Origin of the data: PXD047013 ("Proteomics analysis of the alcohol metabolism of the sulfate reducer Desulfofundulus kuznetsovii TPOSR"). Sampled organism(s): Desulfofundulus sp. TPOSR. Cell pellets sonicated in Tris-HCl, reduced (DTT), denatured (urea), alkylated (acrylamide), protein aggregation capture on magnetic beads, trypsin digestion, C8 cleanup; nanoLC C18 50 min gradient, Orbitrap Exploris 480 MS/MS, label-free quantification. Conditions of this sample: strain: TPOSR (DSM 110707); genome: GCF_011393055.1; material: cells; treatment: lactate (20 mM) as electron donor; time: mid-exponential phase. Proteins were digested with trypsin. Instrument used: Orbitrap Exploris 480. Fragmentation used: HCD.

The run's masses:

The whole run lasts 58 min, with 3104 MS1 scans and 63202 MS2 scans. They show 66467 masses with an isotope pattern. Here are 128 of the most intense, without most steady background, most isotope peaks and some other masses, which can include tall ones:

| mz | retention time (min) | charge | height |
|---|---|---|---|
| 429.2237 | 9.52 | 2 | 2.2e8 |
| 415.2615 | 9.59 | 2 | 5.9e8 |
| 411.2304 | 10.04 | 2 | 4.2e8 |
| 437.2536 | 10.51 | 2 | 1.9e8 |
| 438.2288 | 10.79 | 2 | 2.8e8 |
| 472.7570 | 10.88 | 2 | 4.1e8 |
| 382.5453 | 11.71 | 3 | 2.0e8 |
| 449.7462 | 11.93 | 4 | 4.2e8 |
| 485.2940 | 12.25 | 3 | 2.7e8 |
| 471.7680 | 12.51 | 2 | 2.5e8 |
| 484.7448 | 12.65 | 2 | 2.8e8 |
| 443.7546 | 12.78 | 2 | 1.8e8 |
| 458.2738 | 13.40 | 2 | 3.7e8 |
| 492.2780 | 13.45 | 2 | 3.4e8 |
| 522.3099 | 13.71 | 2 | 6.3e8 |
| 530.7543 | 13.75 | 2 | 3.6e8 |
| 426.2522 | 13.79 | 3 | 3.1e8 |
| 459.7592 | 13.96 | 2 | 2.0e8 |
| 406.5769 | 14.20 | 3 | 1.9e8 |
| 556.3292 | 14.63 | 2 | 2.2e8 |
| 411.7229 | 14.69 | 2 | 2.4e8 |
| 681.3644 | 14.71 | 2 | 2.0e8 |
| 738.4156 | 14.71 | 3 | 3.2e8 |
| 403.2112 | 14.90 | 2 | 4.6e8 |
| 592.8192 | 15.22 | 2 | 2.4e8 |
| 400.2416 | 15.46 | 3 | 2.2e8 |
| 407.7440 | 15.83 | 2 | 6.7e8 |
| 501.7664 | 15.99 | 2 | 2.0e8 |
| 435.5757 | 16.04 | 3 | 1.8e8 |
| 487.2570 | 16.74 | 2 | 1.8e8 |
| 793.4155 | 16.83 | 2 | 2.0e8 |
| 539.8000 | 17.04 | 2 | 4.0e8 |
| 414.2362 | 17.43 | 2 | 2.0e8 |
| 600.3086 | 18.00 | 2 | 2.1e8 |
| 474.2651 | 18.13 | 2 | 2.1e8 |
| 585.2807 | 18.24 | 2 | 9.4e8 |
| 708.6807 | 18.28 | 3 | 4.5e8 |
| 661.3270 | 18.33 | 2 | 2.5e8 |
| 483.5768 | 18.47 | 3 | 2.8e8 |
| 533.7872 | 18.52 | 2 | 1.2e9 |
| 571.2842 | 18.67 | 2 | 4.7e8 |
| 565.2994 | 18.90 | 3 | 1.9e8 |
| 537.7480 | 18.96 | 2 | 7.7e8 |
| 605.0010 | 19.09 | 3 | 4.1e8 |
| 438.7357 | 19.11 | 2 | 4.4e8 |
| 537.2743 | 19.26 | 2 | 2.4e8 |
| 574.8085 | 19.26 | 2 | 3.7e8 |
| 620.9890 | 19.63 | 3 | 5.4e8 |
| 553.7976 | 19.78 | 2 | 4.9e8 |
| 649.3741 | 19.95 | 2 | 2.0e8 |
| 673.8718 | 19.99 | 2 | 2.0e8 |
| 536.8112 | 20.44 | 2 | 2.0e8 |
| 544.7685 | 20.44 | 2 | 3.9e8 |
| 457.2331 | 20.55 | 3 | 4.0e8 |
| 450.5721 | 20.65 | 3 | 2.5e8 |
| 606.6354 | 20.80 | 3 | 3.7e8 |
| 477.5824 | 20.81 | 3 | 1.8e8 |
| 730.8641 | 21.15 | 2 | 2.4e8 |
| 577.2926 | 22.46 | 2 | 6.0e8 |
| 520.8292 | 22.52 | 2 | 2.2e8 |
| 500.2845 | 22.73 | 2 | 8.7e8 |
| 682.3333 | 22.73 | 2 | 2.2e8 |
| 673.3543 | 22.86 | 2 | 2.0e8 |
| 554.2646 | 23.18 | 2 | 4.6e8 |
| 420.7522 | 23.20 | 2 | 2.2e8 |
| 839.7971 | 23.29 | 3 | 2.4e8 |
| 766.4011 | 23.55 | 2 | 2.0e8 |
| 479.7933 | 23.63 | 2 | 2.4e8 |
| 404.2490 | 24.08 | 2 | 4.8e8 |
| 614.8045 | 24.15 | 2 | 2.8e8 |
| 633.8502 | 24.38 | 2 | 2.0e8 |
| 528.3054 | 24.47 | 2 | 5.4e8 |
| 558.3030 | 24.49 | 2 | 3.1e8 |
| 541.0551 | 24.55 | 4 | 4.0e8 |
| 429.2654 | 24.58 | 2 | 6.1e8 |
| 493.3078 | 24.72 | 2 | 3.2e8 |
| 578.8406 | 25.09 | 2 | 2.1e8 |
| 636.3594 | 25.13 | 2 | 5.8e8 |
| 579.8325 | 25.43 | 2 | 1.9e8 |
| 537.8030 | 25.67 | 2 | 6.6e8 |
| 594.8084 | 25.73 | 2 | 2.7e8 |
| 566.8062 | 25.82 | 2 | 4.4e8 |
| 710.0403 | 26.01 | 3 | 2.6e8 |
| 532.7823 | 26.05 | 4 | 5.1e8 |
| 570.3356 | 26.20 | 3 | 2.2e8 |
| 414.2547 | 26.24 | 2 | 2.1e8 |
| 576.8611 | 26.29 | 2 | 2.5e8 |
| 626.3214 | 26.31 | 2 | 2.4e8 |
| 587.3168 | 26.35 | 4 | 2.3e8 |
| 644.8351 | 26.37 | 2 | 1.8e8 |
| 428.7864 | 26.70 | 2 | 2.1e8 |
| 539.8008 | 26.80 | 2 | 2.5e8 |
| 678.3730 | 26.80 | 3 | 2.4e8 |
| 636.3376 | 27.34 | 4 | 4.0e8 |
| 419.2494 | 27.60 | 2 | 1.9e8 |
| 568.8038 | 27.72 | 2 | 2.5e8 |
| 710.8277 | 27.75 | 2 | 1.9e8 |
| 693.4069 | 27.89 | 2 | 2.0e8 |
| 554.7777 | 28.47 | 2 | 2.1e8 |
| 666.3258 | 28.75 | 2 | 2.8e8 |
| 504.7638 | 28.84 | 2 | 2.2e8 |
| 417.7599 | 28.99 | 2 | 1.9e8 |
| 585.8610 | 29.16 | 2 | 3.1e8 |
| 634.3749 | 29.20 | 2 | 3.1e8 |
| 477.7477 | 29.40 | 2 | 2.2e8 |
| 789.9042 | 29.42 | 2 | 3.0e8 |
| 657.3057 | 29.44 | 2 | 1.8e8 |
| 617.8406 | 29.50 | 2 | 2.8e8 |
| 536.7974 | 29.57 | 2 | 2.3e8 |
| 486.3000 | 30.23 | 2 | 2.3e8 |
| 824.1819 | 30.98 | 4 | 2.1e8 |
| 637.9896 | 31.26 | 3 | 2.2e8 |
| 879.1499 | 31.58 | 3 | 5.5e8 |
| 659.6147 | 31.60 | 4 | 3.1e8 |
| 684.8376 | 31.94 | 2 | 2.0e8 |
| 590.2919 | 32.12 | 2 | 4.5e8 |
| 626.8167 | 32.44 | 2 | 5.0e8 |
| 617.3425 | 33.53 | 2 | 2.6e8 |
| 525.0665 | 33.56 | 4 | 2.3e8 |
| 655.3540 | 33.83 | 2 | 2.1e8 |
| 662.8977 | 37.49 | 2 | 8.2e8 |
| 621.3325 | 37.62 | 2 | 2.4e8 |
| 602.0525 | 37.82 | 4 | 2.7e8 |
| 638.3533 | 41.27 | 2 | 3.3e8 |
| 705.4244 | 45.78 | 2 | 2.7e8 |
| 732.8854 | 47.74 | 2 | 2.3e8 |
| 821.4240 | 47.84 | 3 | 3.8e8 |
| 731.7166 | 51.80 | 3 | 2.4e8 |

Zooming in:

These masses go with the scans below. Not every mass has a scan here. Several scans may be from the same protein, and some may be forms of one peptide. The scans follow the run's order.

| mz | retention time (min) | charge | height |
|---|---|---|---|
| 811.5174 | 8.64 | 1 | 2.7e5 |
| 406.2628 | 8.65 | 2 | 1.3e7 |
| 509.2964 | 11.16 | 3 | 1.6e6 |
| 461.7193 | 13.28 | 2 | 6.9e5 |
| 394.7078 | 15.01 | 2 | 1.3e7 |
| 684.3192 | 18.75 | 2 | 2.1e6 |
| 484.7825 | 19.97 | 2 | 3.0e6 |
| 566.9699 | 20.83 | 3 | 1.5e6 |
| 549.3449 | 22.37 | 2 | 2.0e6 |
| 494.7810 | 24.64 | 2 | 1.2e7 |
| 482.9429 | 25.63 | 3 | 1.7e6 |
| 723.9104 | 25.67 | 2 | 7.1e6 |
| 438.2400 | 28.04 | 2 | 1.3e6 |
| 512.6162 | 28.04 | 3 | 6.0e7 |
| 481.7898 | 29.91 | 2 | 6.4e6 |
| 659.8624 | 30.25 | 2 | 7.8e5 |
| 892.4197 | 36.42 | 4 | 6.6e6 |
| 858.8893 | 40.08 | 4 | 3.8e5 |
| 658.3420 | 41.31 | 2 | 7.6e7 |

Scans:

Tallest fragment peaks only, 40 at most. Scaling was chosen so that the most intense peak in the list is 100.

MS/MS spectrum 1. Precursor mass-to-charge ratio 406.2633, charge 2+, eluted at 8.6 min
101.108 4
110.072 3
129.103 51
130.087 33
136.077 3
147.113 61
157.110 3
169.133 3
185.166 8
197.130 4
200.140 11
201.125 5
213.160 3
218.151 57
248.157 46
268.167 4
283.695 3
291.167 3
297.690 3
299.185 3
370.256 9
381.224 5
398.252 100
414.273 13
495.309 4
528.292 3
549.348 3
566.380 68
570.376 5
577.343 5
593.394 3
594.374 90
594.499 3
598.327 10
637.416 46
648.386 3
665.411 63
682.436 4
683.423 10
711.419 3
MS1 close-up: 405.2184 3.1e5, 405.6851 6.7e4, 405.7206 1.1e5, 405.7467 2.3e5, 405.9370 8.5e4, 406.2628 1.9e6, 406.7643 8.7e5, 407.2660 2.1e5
Assigned peaks: 147.113 [y1 +K], 218.151 [y2 +A], 414.273 [y4 +PV], 299.185 [b3 +RAA], 398.252 [b4 +V], 495.309 [b5 +P], 248.157 [b5++], 594.374 [b6 +V], 297.690 [b6++], 665.411 [b7 +A], 129.103 [y1-H2O], 130.087 [y1-NH3], 200.140 [y2-H2O], 201.125 [y2-NH3], 381.224 [b4-NH3], 577.343 [b6-NH3], 648.386 [b7-NH3], 370.256 [a4], 566.380 [a6], 637.416 [a7], 169.133 [VP-CO internal], 197.130 [VP internal], 268.167 [AVP internal], 101.108 [immonium K]
Ranked matches: {"RAAVPVAK": 0.98}

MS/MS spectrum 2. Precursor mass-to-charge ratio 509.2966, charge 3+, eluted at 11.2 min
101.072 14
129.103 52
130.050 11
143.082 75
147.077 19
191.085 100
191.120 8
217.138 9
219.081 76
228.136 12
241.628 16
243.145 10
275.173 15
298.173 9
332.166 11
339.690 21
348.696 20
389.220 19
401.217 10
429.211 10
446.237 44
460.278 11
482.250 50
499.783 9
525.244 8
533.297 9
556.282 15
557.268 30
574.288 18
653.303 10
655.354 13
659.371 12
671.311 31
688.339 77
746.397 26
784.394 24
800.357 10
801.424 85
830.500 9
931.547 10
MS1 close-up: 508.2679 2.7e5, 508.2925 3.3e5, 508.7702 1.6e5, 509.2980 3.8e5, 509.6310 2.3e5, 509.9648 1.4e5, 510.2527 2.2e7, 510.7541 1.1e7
Assigned peaks: 533.297 [y4], 830.500 [y7 +VVV], 931.547 [y8 +T], 482.250 [b4], 241.628 [b4++], 298.173 [b5++ +I], 348.696 [b6++ +T], 130.050 [y1-H2O], 339.690 [b6-H2O++], 389.220 [b7-H2O++]
Ranked matches: {"RTSHITVVVKEKE": 0.90}

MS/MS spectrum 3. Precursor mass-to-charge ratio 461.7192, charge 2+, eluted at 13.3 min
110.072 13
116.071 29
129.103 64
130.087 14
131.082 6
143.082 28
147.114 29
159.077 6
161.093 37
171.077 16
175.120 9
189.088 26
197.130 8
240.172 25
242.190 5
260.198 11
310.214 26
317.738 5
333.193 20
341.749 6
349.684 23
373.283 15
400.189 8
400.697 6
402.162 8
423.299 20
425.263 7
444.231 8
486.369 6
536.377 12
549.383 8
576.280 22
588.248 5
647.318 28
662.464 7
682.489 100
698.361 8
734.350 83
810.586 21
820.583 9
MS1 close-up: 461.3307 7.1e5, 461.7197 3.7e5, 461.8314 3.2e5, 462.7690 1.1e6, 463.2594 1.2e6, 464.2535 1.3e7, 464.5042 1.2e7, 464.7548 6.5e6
Assigned peaks: 147.114 [y1 +K], 333.193 [y2 +W], 576.280 [y4 +DQ], 647.318 [y5 +A], 734.350 [y6 +S], 189.088 [b2 +ST], 129.103 [y1-H2O], 130.087 [y1-NH3], 444.231 [y3-NH3], 171.077 [b2-H2O], 161.093 [a2], 402.162 [SADQ internal]
Ranked matches: {"STSADQWK": 0.99}

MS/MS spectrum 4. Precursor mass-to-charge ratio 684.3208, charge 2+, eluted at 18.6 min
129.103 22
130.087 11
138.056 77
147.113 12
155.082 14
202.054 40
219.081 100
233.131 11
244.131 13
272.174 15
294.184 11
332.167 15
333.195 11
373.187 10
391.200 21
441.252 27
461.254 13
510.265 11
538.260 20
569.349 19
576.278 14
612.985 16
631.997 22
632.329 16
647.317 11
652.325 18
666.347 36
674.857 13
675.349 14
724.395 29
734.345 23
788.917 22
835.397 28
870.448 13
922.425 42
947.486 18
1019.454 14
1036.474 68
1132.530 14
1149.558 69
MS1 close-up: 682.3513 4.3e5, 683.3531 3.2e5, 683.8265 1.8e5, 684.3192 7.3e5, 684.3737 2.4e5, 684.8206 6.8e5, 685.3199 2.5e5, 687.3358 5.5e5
Compared with scan 3, the neutral mass is about 445.20 Da heavier. The peaks in common include that scan's y1, y2, y4, y5 and y6.
Assigned peaks: 147.113 [y1 +K], 333.195 [y2 +W], 461.254 [y3 +Q], 576.278 [y4 +D], 647.317 [y5 +A], 734.345 [y6 +S], 835.397 [y7 +T], 922.425 [y8 +S], 1036.474 [y9 +N], 1149.558 [y10 +I], 219.081 [b2 +AM[+15.9949]], 332.167 [b3 +I], 129.103 [y1-H2O], 130.087 [y1-NH3], 1019.454 [y9-NH3], 1132.530 [y10-NH3], 155.082 [b2-CH4SO], 652.325 [precursor-CH4SO++]
Ranked matches: {"AM[+15.9949]INSTSADQWK": 0.99}

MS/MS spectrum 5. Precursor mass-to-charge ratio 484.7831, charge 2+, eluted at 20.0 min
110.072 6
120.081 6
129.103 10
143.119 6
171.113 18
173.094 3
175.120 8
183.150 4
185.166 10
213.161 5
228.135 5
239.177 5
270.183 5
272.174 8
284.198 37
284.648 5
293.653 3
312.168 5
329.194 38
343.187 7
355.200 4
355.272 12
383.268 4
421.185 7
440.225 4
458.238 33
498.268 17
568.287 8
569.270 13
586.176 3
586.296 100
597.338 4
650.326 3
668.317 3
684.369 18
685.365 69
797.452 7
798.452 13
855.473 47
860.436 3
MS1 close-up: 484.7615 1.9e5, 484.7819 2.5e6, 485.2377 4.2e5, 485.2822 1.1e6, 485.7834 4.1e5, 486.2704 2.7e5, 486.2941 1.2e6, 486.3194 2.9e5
Assigned peaks: 175.120 [y1 +R], 329.194 [y3 +PG], 458.238 [y4 +E], 586.296 [y5 +Q], 293.653 [y5++], 685.365 [y6 +V], 343.187 [y6++], 798.452 [y7 +L], 855.473 [y8 +G], 171.113 [b2 +LG], 284.198 [b3 +L], 383.268 [b4 +V], 312.168 [y3-NH3], 440.225 [y4-H2O], 568.287 [y5-H2O], 569.270 [y5-NH3], 284.648 [y5-H2O++], 143.119 [a2], 355.272 [a4], 185.166 [LV-CO internal], 213.161 [LV internal], 228.135 [VQ internal], 270.183 [GLV internal]
Ranked matches: {"LGLVQEPGR": 0.99}

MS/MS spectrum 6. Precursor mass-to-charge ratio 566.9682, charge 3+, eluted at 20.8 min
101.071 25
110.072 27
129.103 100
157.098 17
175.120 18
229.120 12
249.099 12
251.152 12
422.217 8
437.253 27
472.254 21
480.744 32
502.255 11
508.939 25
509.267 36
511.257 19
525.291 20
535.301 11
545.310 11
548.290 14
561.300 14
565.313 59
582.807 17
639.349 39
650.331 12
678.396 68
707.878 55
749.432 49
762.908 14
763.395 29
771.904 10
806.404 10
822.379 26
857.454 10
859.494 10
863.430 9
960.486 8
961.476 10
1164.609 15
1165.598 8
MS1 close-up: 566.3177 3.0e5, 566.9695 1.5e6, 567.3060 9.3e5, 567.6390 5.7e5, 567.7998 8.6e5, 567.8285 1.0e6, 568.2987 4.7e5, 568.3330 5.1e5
Assigned peaks: 175.120 [y1 +R], 437.253 [y3 +YV], 565.313 [y4 +Q], 678.396 [y5 +L], 749.432 [y6 +A], 525.291 [y9++ +GDK], 1164.609 [y10 +D], 582.807 [y10++], 639.349 [y11++ +L], 707.878 [y12++ +H], 472.254 [y12+++], 771.904 [y13++ +Q], 157.098 [b2 +GV], 422.217 [b4 +QH], 535.301 [b5 +L], 650.331 [b6 +D], 822.379 [b8 +GD], 511.257 [b10++ +KA], 548.290 [y4-NH3], 763.395 [y13-NH3++], 502.255 [b10-H2O++], 129.103 [a2], 561.300 [precursor-NH3+++], 229.120 [LD internal], 251.152 [HL internal], 101.071 [immonium Q], 110.072 [immonium H]
Ranked matches: {"GVQHLDGDKALQYVR": 0.75}

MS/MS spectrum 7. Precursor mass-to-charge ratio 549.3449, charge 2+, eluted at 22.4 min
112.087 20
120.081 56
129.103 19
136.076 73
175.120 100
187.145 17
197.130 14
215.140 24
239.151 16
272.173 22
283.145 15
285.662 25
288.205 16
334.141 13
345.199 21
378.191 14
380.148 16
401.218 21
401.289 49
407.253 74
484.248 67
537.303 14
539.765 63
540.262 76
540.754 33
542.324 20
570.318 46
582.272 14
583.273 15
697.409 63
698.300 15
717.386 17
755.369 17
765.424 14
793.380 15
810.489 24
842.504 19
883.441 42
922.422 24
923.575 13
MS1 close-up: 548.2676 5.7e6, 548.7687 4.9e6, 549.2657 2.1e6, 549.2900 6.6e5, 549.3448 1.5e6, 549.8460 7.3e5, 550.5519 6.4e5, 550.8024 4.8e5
Assigned peaks: 175.120 [y1 +R], 288.205 [y2 +I], 401.289 [y3 +L], 842.504 [y7], 697.409 [b6], 810.489 [b7 +L], 923.575 [b8 +I], 239.151 [b2-NH3], 112.087 [immonium R-NH3]
Ranked matches: {"VRQVVDLIR": 0.99}

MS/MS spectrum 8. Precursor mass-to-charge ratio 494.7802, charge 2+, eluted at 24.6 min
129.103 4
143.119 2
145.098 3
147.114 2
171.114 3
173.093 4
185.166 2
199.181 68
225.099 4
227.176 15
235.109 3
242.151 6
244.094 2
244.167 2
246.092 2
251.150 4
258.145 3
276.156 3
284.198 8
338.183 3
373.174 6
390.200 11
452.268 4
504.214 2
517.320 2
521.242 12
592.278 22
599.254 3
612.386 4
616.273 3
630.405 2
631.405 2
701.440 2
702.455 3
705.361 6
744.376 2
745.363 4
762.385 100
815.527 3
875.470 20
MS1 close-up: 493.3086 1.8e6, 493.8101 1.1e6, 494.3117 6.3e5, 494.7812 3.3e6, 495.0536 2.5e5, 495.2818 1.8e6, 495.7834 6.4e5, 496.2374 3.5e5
Assigned peaks: 147.114 [y1 +K], 276.156 [y2 +E], 390.200 [y3 +N], 521.242 [y4 +M], 592.278 [y5 +A], 705.361 [y6 +L], 762.385 [y7 +G], 875.470 [y8 +I], 227.176 [b2 +II], 284.198 [b3 +G], 129.103 [y1-H2O], 258.145 [y2-H2O], 373.174 [y3-NH3], 504.214 [y4-NH3], 744.376 [y7-H2O], 745.363 [y7-NH3], 199.181 [a2], 143.119 [IG-CO internal], 171.114 [IG internal], 242.151 [GLA internal], 244.094 [NE internal], 246.092 [MN internal]
Ranked matches: {"IIGLAMNEK": 0.99}

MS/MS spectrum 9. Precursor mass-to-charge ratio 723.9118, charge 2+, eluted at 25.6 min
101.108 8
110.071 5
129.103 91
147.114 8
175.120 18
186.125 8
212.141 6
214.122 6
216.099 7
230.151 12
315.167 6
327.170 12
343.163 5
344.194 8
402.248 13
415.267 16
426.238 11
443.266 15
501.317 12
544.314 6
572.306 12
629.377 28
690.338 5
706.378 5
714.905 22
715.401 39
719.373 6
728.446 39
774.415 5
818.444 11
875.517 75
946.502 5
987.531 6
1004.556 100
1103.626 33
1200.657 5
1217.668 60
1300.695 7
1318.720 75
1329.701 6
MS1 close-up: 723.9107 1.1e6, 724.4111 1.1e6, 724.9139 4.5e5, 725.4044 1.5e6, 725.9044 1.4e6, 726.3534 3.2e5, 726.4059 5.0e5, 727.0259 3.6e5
Assigned peaks: 175.120 [y1 +R], 402.248 [y3 +LN], 501.317 [y4 +V], 629.377 [y5 +Q], 728.446 [y6 +V], 875.517 [y7 +F], 1004.556 [y8 +E], 1103.626 [y9 +V], 1217.668 [y10 +N], 1318.720 [y11 +T], 230.151 [b2 +KT], 344.194 [b3 +N], 443.266 [b4 +V], 572.306 [b5 +E], 719.373 [b6 +F], 818.444 [b7 +V], 946.502 [b8 +Q], 987.531 [y8-NH3], 212.141 [b2-H2O], 327.170 [b3-NH3], 426.238 [b4-NH3], 101.108 [a1], 415.267 [a4], 544.314 [a5], 714.905 [precursor-H2O++], 715.401 [precursor-NH3++], 186.125 [NV-CO internal], 214.122 [NV internal], 216.099 [TN internal], 315.167 [TNV internal], 343.163 [NVE internal]
Ranked matches: {"KTNVEFVQVLNR": 0.99}

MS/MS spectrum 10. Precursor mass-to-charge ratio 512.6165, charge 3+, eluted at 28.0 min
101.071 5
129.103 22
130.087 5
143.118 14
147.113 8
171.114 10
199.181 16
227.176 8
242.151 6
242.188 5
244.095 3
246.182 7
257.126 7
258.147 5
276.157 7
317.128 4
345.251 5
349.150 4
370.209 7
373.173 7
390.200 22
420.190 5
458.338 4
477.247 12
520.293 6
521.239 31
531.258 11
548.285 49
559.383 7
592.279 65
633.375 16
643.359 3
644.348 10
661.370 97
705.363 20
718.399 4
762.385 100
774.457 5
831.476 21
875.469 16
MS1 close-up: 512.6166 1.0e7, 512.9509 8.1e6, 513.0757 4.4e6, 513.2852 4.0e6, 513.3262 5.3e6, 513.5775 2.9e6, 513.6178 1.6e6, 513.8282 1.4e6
Against scan 8, the neutral mass is about 547.28 Da heavier. Recurring here: that scan's y1, y2, y3, y4, y5, y6, y7 and y8. Moved by the same mass: that scan's b2 to 774.457 (b7 here), b3 to 831.476 (b8 here).
Assigned peaks: 147.113 [y1 +K], 276.157 [y2 +E], 390.200 [y3 +N], 521.239 [y4 +M], 592.279 [y5 +A], 705.363 [y6 +L], 762.385 [y7 +G], 875.469 [y8 +I], 477.247 [b4], 548.285 [b5 +A], 661.370 [b6 +I], 774.457 [b7 +I], 831.476 [b8 +G], 129.103 [y1-H2O], 130.087 [y1-NH3], 258.147 [y2-H2O], 373.173 [y3-NH3], 531.258 [b5-NH3], 643.359 [b6-H2O], 644.348 [b6-NH3], 520.293 [a5], 633.375 [a6], 143.118 [IG-CO internal], 171.114 [IG internal], 199.181 [II-CO internal], 227.176 [II internal], 242.151 [GLA internal], 244.095 [NE internal], 257.126 [NAA internal], 317.128 [AMN internal], 349.150 [YNA internal], 370.209 [NAAI internal], 420.190 [YNAA internal]
Ranked matches: {"KYNAAIIGLAMNEK": 0.99}

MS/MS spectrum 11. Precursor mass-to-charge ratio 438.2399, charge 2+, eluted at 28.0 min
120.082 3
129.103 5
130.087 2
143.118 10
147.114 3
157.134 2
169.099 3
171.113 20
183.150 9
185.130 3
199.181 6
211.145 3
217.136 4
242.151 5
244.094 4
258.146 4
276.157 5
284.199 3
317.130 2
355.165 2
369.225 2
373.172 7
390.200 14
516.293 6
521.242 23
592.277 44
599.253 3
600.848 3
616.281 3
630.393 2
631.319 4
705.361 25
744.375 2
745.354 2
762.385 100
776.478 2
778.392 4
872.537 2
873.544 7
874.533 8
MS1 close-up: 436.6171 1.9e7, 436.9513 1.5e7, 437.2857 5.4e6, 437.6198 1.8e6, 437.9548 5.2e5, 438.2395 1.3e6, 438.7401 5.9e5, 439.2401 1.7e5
Relative to scan 8, this peptide measures about 113.08 Da lighter. The peaks in common include scan 8's y1, y2, y3, y4, y5, y6 and y7. Shifted by that mass: that scan's b3 to 171.113 (b2 here).
Assigned peaks: 147.114 [y1 +K], 276.157 [y2 +E], 390.200 [y3 +N], 521.242 [y4 +M], 592.277 [y5 +A], 705.361 [y6 +L], 762.385 [y7 +G], 171.113 [b2 +IG], 284.199 [b3 +L], 129.103 [y1-H2O], 130.087 [y1-NH3], 258.146 [y2-H2O], 373.172 [y3-NH3], 744.375 [y7-H2O], 745.354 [y7-NH3], 143.118 [a2], 157.134 [LA-CO internal], 185.130 [LA internal], 242.151 [GLA internal], 244.094 [NE internal], 317.130 [AMN internal]
Ranked matches: {"IGLAMNEK": 0.99}

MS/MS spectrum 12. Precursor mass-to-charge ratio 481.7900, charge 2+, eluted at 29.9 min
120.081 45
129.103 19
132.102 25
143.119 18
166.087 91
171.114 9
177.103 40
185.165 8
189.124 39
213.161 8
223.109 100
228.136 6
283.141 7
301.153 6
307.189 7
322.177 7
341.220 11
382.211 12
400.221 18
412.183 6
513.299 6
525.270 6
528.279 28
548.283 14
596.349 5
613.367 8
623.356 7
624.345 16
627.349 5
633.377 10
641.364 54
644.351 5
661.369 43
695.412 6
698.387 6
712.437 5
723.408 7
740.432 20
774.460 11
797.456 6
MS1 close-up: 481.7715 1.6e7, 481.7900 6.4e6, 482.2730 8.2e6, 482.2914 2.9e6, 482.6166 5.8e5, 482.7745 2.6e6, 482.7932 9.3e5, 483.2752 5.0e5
Against scan 10, this peptide measures about 573.26 Da lighter. The peaks in common include scan 10's b5, b6 and b7. Moved by the same mass: scan 10's y6 to 132.102 (y1 here), y7 to 189.124 (y2 here).
Assigned peaks: 132.102 [y1 +L], 189.124 [y2 +G], 548.283 [b5], 661.369 [b6 +I], 774.460 [b7 +I], 171.114 [y2-H2O], 633.377 [a6]
Ranked matches: {"KYNAAIIGL": 0.99}

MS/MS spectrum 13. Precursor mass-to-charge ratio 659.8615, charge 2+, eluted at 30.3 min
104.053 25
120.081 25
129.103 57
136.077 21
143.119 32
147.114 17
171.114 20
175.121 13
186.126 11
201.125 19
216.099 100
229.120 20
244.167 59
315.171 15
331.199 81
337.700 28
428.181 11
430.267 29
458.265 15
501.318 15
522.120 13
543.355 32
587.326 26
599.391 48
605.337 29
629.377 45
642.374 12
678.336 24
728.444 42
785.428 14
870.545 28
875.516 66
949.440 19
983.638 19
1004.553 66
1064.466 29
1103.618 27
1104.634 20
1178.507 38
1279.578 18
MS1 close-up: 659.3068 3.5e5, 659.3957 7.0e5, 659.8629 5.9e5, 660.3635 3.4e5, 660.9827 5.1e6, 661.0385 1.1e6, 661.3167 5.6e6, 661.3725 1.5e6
Relative to scan 9, this peptide measures about 128.10 Da lighter. Shared peaks include that scan's y1, y4, y5, y6, y7, y8 and y9. Moved by the same mass: scan 9's b3 to 216.099 (b2 here), b4 to 315.171 (b3 here).
Assigned peaks: 175.121 [y1 +R], 501.318 [y4 +VLN], 629.377 [y5 +Q], 728.444 [y6 +V], 875.516 [y7 +F], 1004.553 [y8 +E], 1103.618 [y9 +V], 216.099 [b2 +TN], 315.171 [b3 +V], 120.081 [immonium F]
Ranked matches: {"TNVEFVQVLNR": 0.99}

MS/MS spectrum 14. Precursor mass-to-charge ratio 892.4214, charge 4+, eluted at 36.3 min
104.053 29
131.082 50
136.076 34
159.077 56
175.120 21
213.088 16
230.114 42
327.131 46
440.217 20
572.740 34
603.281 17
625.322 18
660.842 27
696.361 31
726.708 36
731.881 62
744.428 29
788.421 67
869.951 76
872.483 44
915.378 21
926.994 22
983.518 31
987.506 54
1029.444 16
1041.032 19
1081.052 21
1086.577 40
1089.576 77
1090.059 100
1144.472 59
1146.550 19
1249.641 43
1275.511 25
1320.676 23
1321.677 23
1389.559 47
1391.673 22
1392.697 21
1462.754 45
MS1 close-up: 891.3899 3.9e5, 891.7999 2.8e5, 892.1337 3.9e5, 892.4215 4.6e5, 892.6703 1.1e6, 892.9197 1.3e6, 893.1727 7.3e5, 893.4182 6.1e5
Assigned peaks: 175.120 [y1 +R], 872.483 [y7], 987.506 [y8 +D], 1086.577 [y9 +V], 1249.641 [y10 +Y], 625.322 [y10++], 1320.676 [y11 +A], 660.842 [y11++], 696.361 [y12++ +A], 1462.754 [y13 +A], 731.881 [y13++], 788.421 [y14++ +I], 869.951 [y15++ +Y], 983.518 [y17++ +NL], 1041.032 [y18++ +D], 726.708 [y19+++ +P], 159.077 [b2 +SA], 230.114 [b3 +A], 1029.444 [b10], 1144.472 [b11 +D], 572.740 [b11++], 1275.511 [b12 +M], 1389.559 [b13 +N], 1081.052 [y19-NH3++], 131.082 [a2], 213.088 [PD internal], 327.131 [NPD internal], 440.217 [PDNL internal], 603.281 [PDNLY internal], 104.053 [immonium M], 136.076 [immonium Y], 1321.677 [y11 iso1]
Ranked matches: {"SAAANAEHNYDMNPDNLYIAAAYVDQGPTWKR": 0.99}

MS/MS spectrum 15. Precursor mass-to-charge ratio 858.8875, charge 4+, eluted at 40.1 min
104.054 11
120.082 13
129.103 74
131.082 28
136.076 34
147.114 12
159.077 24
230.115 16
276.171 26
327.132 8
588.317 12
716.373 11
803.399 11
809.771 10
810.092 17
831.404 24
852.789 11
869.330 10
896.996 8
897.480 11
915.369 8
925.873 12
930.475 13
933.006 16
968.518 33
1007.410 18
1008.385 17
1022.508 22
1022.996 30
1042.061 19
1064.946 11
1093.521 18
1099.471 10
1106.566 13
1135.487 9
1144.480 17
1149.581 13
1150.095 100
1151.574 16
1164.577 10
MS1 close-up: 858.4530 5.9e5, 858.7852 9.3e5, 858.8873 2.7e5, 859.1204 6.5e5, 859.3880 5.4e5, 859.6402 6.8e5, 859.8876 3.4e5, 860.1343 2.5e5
Relative to scan 14, the neutral mass is about 134.14 Da lighter. Recurring here: that scan's b2, b3 and b11.
Assigned peaks: 147.114 [y1 +K], 588.317 [y5], 716.373 [y6 +Q], 831.404 [y7 +D], 930.475 [y8 +V], 1164.577 [y10 +AY], 1022.508 [y18++], 159.077 [b2 +SA], 230.115 [b3 +A], 1144.480 [b11], 869.330 [b16++], 925.873 [b17++ +L], 1007.410 [b18++ +Y], 1099.471 [b20++ +IA], 129.103 [y1-H2O], 131.082 [a2], 104.054 [immonium M], 136.076 [immonium Y]
Ranked matches: {"SAAANAEHNYDMNPDNLYIAAAYVDQGPTWK with a sodium ion in place of a proton (+21.982 Da) (unlocalised)": 0.90}

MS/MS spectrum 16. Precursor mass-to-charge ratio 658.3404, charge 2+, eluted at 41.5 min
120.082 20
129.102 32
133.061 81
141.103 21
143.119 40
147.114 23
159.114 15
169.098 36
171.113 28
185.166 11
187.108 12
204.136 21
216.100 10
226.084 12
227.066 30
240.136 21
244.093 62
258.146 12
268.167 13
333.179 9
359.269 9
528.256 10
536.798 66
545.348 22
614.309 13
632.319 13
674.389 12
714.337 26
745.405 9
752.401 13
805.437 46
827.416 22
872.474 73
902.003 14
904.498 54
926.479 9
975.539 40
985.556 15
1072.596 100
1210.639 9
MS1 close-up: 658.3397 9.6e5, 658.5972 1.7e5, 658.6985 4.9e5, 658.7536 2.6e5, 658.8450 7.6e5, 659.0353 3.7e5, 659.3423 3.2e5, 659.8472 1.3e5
Assigned peaks: 147.114 [y1 +K], 359.269 [y3 +LV], 545.348 [y4 +W], 674.389 [y5 +E], 805.437 [y6 +M], 904.498 [y7 +V], 975.539 [y8 +A], 1072.596 [y9 +P], 536.798 [y9++], 244.093 [b2 +DQ], 129.102 [y1-H2O], 226.084 [b2-H2O], 227.066 [b2-NH3], 216.100 [a2], 141.103 [PA-CO internal], 169.098 [PA internal], 268.167 [PAV internal], 528.256 [PAVME internal], 714.337 [PAVMEW internal]
Ranked matches: {"DQPAVMEWLVK": 0.99}
Another precursor seems to contribute: VASVLFFSHLPVTELEGK, charge 3, m/z 658.37; its peaks: 171.113 [b2], 204.136 [y2], 258.146 [b3], 333.179 [y3], 872.474 [y8], 985.556 [y9]

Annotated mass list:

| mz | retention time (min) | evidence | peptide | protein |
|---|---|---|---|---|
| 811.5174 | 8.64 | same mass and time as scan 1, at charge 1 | RAAVPVAK | rplV |
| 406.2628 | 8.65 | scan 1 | RAAVPVAK | rplV |
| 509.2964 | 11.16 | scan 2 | RTSHITVVVKEKE | rplV |
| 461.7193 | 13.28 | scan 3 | STSADQWK | Methyltetrahydrofolate--corrinoid methyltransferase (A0A6N7ISZ0) |
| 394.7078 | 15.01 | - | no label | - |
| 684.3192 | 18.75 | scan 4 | AM[+15.9949]INSTSADQWK | Methyltetrahydrofolate--corrinoid methyltransferase (A0A6N7ISZ0) |
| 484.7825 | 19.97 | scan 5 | LGLVQEPGR | nnrD |
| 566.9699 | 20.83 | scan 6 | GVQHLDGDKALQYVR (uncertain) | - |
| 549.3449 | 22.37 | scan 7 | VRQVVDLIR | rplV |
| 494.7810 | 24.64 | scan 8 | IIGLAMNEK | Methyltetrahydrofolate--corrinoid methyltransferase (A0A6N7ISZ0) |
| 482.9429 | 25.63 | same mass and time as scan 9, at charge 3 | KTNVEFVQVLNR | dapF |
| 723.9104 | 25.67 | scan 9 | KTNVEFVQVLNR | dapF |
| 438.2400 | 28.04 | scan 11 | IGLAMNEK | Methyltetrahydrofolate--corrinoid methyltransferase (A0A6N7ISZ0) |
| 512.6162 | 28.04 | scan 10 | KYNAAIIGLAMNEK | Methyltetrahydrofolate--corrinoid methyltransferase (A0A6N7ISZ0) |
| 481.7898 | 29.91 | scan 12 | KYNAAIIGL | Methyltetrahydrofolate--corrinoid methyltransferase (A0A6N7ISZ0) |
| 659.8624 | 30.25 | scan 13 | TNVEFVQVLNR | dapF |
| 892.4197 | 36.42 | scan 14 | SAAANAEHNYDMNPDNLYIAAAYVDQGPTWKR | rplV |
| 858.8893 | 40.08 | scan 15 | SAAANAEHNYDMNPDNLYIAAAYVDQGPTWK and a sodium ion in place of a proton (+21.982 Da), position not fixed by the fragments | rplV |
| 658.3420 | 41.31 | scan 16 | DQPAVMEWLVK | Methyltetrahydrofolate--corrinoid methyltransferase (A0A6N7ISZ0) |

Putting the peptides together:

- Scans 1, 2, 7, 14 and 15: 5 peptides of Large ribosomal subunit protein uL22 (rplV, A0A1M6G8B6, Desulfofundulus thermosubterraneus). These scans cover residues 17-25, 42-49, 53-84 and 99-111 of its 111 residues.
- Scans 3, 4, 8, 10, 11, 12 and 16: 7 peptides of Methyltetrahydrofolate--corrinoid methyltransferase (GFC01_12460, A0A6N7ISZ0, Desulfofundulus thermobenzoicus). These scans cover residues 54-64, 95-106 and 116-129 of its 264 residues.
- Scans 9 and 13: 2 peptides of Diaminopimelate epimerase (dapF, A0A1M6BQT5, Desulfofundulus thermosubterraneus). These scans cover residues 194-205 of its 280 residues.